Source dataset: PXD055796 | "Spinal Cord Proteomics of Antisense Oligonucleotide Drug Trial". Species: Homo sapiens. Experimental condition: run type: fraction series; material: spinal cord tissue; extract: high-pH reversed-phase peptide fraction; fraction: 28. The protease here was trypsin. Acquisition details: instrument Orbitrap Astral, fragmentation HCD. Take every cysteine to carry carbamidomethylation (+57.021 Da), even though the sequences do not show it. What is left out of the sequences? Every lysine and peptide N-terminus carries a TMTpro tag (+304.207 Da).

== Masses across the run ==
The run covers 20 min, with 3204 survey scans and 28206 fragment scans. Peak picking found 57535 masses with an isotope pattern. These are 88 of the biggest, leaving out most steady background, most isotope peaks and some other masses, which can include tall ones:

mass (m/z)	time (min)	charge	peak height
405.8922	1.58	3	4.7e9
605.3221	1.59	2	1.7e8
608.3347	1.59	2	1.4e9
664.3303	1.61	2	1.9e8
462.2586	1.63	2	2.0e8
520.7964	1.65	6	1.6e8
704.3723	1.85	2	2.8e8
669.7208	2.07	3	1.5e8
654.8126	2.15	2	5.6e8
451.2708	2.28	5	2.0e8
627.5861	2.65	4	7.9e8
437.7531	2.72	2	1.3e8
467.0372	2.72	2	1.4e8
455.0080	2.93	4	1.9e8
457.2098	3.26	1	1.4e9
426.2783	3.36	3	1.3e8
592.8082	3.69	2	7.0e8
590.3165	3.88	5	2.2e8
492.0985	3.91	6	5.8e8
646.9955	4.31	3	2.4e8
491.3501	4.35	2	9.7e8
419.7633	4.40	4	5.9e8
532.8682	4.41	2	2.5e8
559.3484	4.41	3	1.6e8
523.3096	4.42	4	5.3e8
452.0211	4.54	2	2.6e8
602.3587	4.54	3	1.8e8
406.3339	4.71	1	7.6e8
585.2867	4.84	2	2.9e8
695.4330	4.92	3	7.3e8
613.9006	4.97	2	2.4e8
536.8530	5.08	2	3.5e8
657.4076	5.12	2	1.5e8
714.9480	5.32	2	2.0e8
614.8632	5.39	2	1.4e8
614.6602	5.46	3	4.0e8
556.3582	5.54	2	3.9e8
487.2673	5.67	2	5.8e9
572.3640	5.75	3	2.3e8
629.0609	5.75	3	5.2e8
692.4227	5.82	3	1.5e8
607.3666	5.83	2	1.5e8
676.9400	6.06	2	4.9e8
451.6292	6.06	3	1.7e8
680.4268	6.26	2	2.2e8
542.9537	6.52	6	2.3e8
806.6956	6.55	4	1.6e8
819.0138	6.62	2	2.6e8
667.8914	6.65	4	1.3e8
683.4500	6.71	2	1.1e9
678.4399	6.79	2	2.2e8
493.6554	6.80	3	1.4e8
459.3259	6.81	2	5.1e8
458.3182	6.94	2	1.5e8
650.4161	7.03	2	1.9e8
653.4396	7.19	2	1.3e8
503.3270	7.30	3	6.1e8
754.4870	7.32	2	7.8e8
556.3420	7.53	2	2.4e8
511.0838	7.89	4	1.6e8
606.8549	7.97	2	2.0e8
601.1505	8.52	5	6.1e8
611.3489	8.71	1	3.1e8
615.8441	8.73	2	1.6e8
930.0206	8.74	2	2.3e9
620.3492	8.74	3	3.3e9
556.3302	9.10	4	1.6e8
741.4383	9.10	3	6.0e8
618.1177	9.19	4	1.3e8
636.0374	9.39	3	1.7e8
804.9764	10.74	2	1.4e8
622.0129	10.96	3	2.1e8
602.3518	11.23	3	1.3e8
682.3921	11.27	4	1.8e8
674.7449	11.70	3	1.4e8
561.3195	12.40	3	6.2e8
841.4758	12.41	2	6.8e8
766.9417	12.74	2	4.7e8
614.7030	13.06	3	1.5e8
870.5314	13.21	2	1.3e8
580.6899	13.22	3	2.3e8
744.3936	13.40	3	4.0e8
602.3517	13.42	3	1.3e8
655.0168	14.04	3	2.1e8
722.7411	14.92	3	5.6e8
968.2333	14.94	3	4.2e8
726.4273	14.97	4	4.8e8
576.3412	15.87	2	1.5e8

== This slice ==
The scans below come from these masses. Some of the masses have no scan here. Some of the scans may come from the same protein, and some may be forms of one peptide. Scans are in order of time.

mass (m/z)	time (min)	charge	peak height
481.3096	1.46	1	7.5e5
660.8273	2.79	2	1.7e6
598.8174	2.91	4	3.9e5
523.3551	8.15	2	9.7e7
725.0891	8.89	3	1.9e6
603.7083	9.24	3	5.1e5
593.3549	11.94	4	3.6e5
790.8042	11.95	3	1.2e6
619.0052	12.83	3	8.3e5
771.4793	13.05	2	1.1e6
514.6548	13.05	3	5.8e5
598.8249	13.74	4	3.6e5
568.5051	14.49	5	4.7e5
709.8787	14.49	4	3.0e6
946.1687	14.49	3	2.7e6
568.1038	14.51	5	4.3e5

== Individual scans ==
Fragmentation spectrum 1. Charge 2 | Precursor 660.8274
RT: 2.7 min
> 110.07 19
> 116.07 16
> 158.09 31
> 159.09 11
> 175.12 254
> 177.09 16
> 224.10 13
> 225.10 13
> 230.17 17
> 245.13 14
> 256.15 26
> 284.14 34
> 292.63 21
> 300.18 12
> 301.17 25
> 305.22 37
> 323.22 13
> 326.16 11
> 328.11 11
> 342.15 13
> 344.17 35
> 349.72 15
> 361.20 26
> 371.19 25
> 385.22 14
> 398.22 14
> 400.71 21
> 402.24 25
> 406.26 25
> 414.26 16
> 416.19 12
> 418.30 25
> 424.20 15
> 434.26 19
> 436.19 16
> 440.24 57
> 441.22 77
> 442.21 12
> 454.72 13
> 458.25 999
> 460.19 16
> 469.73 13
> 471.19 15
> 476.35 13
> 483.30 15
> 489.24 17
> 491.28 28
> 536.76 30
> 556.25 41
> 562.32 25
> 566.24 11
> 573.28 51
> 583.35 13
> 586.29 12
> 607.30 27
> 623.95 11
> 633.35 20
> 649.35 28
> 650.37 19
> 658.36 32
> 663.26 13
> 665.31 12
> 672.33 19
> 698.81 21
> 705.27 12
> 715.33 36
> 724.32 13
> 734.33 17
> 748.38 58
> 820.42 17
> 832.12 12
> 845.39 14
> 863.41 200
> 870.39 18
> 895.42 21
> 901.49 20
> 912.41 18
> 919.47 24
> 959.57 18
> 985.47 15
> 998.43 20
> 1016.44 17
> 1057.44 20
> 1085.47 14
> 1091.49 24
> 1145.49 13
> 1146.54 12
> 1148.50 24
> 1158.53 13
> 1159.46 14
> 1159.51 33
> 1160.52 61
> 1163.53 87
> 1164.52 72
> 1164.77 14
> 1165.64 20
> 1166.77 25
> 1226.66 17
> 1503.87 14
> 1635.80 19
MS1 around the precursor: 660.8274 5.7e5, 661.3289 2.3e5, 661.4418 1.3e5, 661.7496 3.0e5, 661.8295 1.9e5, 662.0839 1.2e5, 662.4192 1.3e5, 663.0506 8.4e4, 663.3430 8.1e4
Top candidate: EGAADDPWR 99%
Source protein: Leukocyte immunoglobulin-like receptor subfamily B member 1 (LILRB1, Q8NHL6)
Explained peaks:
158.09	y1-NH3
159.09	imm(W)
175.12	y1
256.15	internal-PW-CO
284.14	internal-PW
305.22	intact tag
328.11	internal-DDP
344.17	y2-NH3
361.20	y2
406.26	a1
434.26	b1
440.24	y3-H2O
441.22	y3-NH3
458.25	y3
491.28	b2
556.25	y4-NH3
562.32	b3
573.28	y4
633.35	b4
748.38	b5
845.39	b6-H2O
863.41	b6
1146.54	b8

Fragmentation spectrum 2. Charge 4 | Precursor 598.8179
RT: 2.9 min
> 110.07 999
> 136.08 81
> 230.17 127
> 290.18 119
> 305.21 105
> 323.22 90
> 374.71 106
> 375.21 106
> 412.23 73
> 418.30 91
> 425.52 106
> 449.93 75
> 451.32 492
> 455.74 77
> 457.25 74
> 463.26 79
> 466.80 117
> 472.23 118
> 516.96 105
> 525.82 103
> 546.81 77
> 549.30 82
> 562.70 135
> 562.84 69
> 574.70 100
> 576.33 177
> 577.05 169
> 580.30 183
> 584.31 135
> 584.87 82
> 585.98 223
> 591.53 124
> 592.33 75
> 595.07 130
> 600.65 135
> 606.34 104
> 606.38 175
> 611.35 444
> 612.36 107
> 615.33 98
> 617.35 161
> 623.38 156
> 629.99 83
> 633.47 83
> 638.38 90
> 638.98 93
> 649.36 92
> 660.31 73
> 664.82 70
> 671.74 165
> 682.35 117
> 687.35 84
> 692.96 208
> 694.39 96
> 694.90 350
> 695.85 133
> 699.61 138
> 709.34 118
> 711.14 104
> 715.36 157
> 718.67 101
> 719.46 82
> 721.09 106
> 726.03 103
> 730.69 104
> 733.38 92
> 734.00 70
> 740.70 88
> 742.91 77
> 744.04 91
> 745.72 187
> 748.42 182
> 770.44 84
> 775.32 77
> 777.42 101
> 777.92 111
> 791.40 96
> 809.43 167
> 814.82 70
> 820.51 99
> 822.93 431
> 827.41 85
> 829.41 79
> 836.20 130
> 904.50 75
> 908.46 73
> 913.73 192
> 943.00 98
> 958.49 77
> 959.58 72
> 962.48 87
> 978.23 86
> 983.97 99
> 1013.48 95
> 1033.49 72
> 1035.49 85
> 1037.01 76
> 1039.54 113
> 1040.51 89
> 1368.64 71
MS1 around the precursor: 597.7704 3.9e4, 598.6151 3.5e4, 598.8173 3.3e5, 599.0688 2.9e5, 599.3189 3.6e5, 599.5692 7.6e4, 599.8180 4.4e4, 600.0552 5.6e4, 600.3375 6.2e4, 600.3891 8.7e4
Top candidate: LSTLTRPCPGPCHCK 99%
Source protein: Kinesin-like protein KIF1A (KIF1A, Q12756)
Explained peaks:
110.07	imm(H)
305.21	intact tag
374.71	y3^2
418.30	b1
451.32	y1
606.38	b3
611.35	y2
617.35	b8^2
629.99	y13^3
660.31	y8^2
694.39	b10^2
719.46	b4
742.91	b11^2
748.42	y3
820.51	b5
822.93	b12^2
959.58	b6-NH3
962.48	b14-H2O^2

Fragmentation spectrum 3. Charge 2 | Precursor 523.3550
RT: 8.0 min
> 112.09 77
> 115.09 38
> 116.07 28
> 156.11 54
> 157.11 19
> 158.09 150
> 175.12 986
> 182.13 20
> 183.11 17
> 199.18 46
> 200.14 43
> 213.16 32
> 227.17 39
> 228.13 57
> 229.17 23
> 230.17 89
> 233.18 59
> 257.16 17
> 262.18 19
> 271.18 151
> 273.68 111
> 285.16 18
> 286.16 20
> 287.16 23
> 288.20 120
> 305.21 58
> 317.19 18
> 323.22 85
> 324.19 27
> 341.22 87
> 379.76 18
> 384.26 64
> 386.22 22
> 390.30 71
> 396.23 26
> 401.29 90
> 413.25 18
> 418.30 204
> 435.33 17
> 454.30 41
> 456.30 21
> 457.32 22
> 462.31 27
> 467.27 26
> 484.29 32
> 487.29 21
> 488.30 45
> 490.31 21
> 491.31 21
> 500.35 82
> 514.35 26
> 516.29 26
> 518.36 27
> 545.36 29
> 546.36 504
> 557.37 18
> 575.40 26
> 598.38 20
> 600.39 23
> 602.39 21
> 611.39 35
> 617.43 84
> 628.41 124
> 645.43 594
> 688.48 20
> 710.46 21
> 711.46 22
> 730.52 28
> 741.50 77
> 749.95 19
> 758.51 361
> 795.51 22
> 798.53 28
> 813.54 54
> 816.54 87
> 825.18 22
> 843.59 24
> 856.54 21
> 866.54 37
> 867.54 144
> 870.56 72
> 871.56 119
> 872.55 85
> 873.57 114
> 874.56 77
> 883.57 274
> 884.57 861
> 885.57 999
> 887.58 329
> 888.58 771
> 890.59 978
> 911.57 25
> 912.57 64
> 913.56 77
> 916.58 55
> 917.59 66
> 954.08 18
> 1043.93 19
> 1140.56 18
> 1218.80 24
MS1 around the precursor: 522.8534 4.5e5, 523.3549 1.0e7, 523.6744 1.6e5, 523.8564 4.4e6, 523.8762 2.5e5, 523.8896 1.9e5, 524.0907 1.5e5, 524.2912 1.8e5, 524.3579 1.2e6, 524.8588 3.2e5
Top candidate: LGAVILR 60%; else another sequence or form 40%
Source protein: Polycystin-1 (PKD1, P98161), if the peptide is right
Explained peaks:
112.09	imm(R-NH3)
157.11	y1-H2O
158.09	y1-NH3
175.12	y1
228.13	internal-GAV
271.18	y2-NH3
288.20	y2
305.21	intact tag
341.22	internal-GAVI
384.26	y3-NH3
390.30	a1
401.29	y3
418.30	b1
500.35	y4
514.35	prec-H2O^2
518.36	a3
546.36	b3
611.39	y6-NH3
617.43	a4
628.41	y6
645.43	b4
730.52	a5
758.51	b5

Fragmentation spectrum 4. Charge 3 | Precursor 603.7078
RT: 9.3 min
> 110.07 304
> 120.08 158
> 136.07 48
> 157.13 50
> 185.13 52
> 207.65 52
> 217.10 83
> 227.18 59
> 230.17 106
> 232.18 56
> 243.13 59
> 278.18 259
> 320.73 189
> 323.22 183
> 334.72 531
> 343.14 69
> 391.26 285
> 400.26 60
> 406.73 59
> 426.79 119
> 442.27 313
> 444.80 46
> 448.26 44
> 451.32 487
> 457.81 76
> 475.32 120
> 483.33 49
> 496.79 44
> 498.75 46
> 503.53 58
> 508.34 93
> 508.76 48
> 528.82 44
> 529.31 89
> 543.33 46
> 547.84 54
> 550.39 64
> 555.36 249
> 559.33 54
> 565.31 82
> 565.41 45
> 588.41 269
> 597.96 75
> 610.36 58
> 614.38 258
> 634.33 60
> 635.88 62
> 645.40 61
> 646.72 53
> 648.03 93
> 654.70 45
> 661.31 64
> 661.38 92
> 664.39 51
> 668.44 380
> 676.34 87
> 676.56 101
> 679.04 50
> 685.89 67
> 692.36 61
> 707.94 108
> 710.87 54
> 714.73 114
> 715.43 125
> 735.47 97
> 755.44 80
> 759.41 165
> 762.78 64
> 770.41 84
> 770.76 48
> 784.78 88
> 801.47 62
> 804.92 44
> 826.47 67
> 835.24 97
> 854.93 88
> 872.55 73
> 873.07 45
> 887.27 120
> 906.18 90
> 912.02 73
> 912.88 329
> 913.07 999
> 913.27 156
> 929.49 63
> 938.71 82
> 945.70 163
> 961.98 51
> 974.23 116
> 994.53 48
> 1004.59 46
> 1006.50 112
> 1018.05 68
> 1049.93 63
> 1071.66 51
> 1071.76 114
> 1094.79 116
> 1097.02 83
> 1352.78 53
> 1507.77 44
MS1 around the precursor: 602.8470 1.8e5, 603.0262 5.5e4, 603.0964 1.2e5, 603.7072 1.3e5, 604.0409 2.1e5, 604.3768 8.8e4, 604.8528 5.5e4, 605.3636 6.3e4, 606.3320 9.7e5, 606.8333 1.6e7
Top candidate: HILIALETYK 99%
Source protein: RNA-binding protein RO60 (RO60, P10155)
Explained peaks:
110.07	imm(H)
136.07	imm(Y)
278.18	b2^2
334.72	b3^2
391.26	b4^2
426.79	b5^2
442.27	b1
451.32	y1
483.33	b6^2
547.84	b7^2
555.36	b2
614.38	y2
668.44	b3
715.43	y3
826.47	y4-H2O

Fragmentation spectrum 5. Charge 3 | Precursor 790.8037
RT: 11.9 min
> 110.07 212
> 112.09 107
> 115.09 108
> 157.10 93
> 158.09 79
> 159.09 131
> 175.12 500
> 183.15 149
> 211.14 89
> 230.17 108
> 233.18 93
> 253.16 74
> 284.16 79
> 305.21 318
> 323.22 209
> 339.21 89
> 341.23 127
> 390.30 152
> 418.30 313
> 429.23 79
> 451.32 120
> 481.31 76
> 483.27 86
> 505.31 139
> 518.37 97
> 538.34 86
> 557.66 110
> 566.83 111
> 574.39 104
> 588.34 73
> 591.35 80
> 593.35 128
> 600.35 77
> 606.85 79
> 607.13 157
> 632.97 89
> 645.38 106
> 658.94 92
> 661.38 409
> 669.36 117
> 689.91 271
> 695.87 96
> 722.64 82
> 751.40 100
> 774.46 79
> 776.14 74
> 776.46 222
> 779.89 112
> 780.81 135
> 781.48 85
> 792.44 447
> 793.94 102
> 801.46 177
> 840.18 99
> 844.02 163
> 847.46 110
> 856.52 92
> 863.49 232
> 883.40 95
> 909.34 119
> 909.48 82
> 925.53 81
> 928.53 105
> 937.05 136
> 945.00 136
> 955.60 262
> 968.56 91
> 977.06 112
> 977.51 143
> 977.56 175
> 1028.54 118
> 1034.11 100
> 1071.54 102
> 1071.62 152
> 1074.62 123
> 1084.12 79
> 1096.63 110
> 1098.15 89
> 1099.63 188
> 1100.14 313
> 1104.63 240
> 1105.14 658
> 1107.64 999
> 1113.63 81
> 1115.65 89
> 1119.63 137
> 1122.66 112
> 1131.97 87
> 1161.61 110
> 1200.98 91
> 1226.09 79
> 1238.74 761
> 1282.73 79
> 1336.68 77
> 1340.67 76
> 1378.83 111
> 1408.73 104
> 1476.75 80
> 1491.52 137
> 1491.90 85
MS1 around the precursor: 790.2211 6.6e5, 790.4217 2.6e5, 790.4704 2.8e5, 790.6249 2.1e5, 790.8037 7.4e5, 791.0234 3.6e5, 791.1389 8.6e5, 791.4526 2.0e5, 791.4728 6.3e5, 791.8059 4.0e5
Top candidate: LTSADALRPSVVSITGPLIR 90%
Source protein: Stalled ribosome sensor GCN1 (GCN1, Q92616)
Explained peaks:
112.09	imm(R-NH3)
158.09	y1-NH3
175.12	y1
284.16	internal-PSV
305.21	intact tag
341.23	internal-ALR
390.30	a1
418.30	b1
481.31	y4-NH3
538.34	y5-NH3
566.83	b8^2
606.85	b9-NH3^2
781.48	y15-NH3^2
792.44	b5
801.46	b13^2
856.52	y8
863.49	b6
928.53	b16-NH3^2
937.05	b16^2
955.60	y9
968.56	y19-NH3^2
977.06	y19^2
977.56	y19^2 isotope
1115.65	b8-NH3
1238.74	y12

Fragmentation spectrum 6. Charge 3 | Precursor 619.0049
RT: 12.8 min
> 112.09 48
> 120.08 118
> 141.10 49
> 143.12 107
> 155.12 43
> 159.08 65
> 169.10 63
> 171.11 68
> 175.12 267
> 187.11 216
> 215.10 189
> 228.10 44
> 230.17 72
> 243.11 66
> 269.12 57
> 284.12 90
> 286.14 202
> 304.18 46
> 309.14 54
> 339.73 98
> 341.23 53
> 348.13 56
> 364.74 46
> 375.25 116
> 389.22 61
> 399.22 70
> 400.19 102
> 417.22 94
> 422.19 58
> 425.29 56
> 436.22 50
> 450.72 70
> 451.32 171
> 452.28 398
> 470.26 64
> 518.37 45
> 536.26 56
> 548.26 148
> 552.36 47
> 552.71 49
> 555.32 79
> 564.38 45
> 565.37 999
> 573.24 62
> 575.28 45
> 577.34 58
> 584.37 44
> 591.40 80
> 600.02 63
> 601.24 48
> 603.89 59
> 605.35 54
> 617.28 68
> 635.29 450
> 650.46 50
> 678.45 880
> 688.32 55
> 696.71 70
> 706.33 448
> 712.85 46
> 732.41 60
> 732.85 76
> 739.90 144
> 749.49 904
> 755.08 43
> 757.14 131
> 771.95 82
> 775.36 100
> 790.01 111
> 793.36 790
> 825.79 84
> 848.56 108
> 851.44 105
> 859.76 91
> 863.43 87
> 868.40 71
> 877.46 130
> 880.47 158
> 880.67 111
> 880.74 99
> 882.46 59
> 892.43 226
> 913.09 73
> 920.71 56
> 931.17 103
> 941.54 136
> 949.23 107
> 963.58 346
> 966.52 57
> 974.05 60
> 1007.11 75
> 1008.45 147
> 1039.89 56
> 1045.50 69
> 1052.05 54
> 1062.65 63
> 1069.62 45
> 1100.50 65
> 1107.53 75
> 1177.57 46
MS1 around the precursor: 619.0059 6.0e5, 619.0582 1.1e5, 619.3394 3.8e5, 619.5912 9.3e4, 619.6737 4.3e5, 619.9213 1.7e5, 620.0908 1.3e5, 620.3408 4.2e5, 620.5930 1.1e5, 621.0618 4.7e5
Top candidate: FLLAVDVSASMNQR 99%
Source protein: RNA-binding protein RO60 (RO60, P10155)
Explained peaks:
112.09	imm(R-NH3)
120.08	imm(F)
143.12	internal-AV-CO
159.08	internal-SA
169.10	internal-VS-H2O
171.11	internal-AV
175.12	y1
187.11	internal-VS
215.10	internal-VD
243.11	internal-NQ
286.14	internal-AVD
309.14	y5-H2O^2
399.22	internal-LAVD
400.19	y3-NH3
417.22	y3
452.28	b1
548.26	y4
565.37	b2
617.28	y5-H2O
635.29	y5
650.46	a3
678.45	b3
688.32	y6-H2O
706.33	y6
749.49	b4
775.36	y7-H2O
793.36	y7
848.56	b5
892.43	y8
963.58	b6
1062.65	b7
1177.57	y11

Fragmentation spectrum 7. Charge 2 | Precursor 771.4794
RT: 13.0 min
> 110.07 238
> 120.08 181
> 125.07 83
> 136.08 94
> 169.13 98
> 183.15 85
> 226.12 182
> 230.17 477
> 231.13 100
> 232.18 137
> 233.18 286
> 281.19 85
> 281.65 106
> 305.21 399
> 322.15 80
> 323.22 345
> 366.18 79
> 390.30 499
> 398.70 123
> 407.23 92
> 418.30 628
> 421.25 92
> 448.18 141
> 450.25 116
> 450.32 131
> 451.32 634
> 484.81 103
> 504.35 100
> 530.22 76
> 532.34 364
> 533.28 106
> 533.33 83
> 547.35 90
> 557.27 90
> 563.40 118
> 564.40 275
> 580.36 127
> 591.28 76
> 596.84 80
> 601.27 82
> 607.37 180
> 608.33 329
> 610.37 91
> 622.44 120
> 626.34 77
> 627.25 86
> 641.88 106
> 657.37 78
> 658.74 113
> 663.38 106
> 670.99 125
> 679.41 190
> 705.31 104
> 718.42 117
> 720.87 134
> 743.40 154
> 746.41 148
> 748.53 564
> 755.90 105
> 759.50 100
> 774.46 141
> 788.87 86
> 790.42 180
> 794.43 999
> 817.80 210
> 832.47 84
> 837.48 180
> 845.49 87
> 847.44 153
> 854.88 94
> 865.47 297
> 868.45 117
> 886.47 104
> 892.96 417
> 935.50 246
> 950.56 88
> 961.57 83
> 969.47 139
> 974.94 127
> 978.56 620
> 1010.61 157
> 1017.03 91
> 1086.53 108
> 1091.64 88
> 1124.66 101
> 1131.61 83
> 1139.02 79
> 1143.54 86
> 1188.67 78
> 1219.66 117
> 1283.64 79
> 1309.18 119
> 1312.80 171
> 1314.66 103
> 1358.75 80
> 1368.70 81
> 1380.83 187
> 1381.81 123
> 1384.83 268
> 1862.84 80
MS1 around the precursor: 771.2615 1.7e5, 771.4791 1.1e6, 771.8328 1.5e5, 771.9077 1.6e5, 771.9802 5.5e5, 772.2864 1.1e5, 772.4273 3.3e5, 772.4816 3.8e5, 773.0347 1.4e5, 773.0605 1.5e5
Top candidate: INFDALLK 99%
Source protein: Bax inhibitor 1 (TMBIM6, P55061)
Explained peaks:
120.08	imm(F)
305.21	intact tag
390.30	a1
418.30	b1
448.18	internal-NFDA
451.32	y1
504.35	a2
532.34	b2
564.40	y2
679.41	b3
748.53	y4
794.43	b4
837.48	a5
865.47	b5
950.56	a6
978.56	b6
1010.61	y6
1091.64	b7
1124.66	y7

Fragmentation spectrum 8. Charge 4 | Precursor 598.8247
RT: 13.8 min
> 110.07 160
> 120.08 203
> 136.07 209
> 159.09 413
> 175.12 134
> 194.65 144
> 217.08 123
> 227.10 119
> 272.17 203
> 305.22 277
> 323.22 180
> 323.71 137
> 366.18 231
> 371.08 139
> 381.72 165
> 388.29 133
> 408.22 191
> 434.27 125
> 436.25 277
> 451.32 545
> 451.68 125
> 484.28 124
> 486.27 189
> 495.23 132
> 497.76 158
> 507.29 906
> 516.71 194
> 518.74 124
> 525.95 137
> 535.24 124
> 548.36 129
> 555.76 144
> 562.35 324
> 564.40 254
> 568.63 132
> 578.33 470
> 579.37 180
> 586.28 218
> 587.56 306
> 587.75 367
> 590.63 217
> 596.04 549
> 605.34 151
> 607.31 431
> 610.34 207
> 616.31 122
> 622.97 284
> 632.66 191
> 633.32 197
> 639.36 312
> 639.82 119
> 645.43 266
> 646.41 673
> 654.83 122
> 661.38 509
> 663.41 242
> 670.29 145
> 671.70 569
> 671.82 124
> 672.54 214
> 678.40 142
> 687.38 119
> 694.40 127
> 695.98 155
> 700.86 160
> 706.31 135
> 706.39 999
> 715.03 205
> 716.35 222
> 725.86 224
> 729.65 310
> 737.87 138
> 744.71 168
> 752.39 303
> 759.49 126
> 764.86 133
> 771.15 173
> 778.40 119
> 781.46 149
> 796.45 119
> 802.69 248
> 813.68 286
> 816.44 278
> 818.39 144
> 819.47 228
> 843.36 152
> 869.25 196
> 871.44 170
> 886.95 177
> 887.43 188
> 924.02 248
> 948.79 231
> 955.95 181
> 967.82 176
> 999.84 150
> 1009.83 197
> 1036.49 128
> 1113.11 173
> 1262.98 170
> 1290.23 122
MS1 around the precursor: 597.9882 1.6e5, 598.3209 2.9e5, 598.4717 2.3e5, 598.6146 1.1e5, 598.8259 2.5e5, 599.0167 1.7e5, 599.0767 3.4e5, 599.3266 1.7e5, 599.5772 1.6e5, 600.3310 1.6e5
Top candidate: MAAQIIGNMYSLTDQK 99%
Source protein: Stalled ribosome sensor GCN1 (GCN1, Q92616)
Explained peaks:
136.07	imm(Y)
305.22	intact tag
436.25	b1
451.32	y1
507.29	b2
562.35	y2-NH3
578.33	b3
579.37	y2
694.40	y3
706.39	b4
778.40	y11-H2O^2
819.47	b5

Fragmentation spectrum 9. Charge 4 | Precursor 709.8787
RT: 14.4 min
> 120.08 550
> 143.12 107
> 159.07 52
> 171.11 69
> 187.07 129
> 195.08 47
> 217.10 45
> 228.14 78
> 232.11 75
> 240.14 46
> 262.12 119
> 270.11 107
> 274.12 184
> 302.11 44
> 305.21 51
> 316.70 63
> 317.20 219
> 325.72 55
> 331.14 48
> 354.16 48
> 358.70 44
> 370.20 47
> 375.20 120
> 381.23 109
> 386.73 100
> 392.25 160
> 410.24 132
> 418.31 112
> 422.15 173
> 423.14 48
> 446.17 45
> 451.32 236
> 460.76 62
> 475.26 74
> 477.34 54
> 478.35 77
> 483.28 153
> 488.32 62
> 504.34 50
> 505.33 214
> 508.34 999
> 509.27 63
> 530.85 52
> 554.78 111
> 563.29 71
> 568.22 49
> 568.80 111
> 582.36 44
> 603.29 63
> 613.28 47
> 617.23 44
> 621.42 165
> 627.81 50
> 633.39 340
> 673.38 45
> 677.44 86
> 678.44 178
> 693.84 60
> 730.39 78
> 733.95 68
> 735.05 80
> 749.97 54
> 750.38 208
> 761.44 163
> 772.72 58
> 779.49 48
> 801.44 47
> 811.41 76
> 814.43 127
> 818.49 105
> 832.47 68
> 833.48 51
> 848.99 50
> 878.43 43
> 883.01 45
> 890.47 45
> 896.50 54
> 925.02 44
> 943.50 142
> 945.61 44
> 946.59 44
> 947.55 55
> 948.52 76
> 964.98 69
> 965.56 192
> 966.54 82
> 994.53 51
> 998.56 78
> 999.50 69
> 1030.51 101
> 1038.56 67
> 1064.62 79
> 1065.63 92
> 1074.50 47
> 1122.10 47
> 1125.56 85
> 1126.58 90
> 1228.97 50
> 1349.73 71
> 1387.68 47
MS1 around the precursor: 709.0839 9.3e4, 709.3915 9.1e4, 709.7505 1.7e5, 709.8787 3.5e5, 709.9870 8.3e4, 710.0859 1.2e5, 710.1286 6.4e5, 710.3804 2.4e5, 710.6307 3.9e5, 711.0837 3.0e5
Top candidate: SIQQGFCFNILCVGETGIGK 99%
Source protein: Septin-10 (SEPTIN10, Q9P0V9)
Explained peaks:
120.08	imm(F)
305.21	intact tag
375.20	internal-FNI
392.25	b1
422.15	internal-CFN
446.17	internal-CVGE
451.32	y1
477.34	a2
483.28	y7^2
505.33	b2
508.34	y2
621.42	y3
633.39	b3
678.44	y4
761.44	b4
779.49	y5
801.44	b5-NH3
947.55	y7-H2O
948.52	b6-NH3
965.56	b6
1064.62	y8
1065.63	y8 isotope
1125.56	b7

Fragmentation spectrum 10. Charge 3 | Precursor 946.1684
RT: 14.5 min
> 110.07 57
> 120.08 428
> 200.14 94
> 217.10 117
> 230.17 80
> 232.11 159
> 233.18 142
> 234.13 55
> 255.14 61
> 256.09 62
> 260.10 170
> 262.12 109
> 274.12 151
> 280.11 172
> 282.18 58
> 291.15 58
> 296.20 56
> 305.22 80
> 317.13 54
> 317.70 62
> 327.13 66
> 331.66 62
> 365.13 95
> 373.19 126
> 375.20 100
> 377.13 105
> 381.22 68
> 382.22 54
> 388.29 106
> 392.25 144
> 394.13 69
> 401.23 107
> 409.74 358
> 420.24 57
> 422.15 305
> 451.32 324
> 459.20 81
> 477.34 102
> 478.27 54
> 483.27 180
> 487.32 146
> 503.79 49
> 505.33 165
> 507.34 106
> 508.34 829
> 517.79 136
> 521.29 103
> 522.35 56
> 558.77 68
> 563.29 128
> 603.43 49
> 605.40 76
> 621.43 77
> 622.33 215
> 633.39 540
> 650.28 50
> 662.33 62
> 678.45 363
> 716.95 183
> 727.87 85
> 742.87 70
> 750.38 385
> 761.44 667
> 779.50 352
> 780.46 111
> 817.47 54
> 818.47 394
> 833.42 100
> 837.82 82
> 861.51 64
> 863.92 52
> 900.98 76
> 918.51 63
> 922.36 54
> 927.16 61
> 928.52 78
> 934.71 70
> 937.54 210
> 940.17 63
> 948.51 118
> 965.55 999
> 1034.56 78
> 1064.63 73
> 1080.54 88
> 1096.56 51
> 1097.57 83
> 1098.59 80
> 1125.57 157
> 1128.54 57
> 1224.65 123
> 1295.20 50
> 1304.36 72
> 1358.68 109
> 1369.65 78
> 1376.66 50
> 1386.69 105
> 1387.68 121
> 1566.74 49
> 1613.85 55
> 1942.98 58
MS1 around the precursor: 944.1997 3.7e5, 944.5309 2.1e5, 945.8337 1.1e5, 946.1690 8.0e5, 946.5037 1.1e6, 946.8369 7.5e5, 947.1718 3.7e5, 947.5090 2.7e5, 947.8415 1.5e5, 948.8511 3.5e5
Same neutral mass as scan 9, at another charge and at about the same time. Recurring here: that scan's b6, b7, y1, y2, y3, y4, y5 and y8.
Top candidate: SIQQGFCFNILCVGETGIGK 99%
Source protein: Septin-10 (SEPTIN10, Q9P0V9)
Explained peaks:
120.08	imm(F)
232.11	internal-CV-CO
234.13	internal-FN-CO
260.10	internal-CV
262.12	internal-FN
274.12	internal-LC
317.13	internal-CVG
365.13	internal-GFC
373.19	internal-LCV
375.20	internal-FNI
392.25	b1
422.15	internal-CFN
451.32	y1
477.34	a2
487.32	b2-H2O
505.33	b2
508.34	y2
605.40	a3
621.43	y3
633.39	b3
678.45	y4
761.44	b4
779.50	y5
818.47	b5
937.54	a6
940.17	prec-H2O^3
948.51	b6-NH3
965.55	b6
1064.63	y8
1097.57	a7
1125.57	b7
1224.65	y9
1358.68	a9
1369.65	b9-NH3
1386.69	b9

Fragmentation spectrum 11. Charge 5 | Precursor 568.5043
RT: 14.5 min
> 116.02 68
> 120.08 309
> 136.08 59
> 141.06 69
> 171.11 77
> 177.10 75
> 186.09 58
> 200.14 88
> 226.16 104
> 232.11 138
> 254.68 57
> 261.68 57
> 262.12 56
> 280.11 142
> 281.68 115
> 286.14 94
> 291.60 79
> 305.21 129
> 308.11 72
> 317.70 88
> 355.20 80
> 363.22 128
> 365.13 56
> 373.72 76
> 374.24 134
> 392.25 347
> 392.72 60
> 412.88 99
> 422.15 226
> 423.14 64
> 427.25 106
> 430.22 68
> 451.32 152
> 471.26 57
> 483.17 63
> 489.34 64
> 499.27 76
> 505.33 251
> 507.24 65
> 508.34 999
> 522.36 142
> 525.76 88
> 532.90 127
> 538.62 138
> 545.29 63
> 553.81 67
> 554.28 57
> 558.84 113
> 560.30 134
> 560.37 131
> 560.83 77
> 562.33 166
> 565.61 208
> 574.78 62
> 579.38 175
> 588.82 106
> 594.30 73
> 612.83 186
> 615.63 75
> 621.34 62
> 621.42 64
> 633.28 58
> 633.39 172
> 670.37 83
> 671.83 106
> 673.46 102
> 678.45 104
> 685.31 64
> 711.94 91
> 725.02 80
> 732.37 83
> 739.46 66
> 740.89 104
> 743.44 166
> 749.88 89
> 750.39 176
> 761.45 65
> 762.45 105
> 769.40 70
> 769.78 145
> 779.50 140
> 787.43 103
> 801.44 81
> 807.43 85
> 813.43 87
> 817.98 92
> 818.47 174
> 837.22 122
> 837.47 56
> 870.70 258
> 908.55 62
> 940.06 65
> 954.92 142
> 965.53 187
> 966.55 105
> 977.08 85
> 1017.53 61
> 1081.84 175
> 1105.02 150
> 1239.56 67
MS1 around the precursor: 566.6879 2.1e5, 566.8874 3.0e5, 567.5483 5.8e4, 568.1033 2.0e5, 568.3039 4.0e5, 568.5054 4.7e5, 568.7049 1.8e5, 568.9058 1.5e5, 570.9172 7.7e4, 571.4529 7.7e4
Top candidate: SIQQGFCFNILCVGETGIGK as its M+2 isotope 98%
Source protein: Septin-10 (SEPTIN10, Q9P0V9)
Explained peaks:
120.08	imm(F)
226.16	y1^2
254.68	y2^2
286.14	internal-VGE
305.21	intact tag
365.13	internal-GFC
392.25	b1
422.15	internal-CFN
451.32	y1
505.33	b2
508.34	y2
612.83	y9^2
621.42	y3
633.39	b3
678.45	y4
743.44	b4-H2O
761.45	b4
762.45	b4 isotope
779.50	y5
801.44	b5-NH3
818.47	b5
908.55	y6
965.53	b6

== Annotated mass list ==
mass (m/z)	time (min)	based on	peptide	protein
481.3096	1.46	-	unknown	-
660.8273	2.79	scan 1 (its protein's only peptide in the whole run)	EGAADDPWR	LILRB1 (rests on one peptide)
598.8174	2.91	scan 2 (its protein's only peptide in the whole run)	LSTLTRPCPGPCHCK	KIF1A (rests on one peptide)
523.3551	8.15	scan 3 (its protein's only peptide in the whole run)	LGAVILR (uncertain)	PKD1, if the peptide is right (rests on one peptide)
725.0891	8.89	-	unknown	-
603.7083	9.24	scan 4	HILIALETYK	RO60
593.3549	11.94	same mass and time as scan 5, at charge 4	LTSADALRPSVVSITGPLIR	GCN1
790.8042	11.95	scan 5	LTSADALRPSVVSITGPLIR	GCN1
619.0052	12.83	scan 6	FLLAVDVSASMNQR	RO60
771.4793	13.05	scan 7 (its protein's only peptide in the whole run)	INFDALLK	TMBIM6 (rests on one peptide)
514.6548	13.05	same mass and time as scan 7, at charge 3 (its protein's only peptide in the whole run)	INFDALLK	TMBIM6 (rests on one peptide)
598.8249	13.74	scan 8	MAAQIIGNMYSLTDQK	GCN1
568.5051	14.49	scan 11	SIQQGFCFNILCVGETGIGK as its M+2 isotope	SEPTIN10
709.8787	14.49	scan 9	SIQQGFCFNILCVGETGIGK	SEPTIN10
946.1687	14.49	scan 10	SIQQGFCFNILCVGETGIGK	SEPTIN10
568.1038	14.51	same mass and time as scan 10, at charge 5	SIQQGFCFNILCVGETGIGK	SEPTIN10

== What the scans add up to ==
- Scans 4 and 6: 2 peptides of RNA-binding protein RO60 (RO60, P10155). These scans cover residues 323-332 and 371-384 of its 538 residues.
- Scans 5 and 8: 2 peptides of Stalled ribosome sensor GCN1 (GCN1, Q92616). These scans cover residues 1634-1649 and 2293-2312 of its 2671 residues.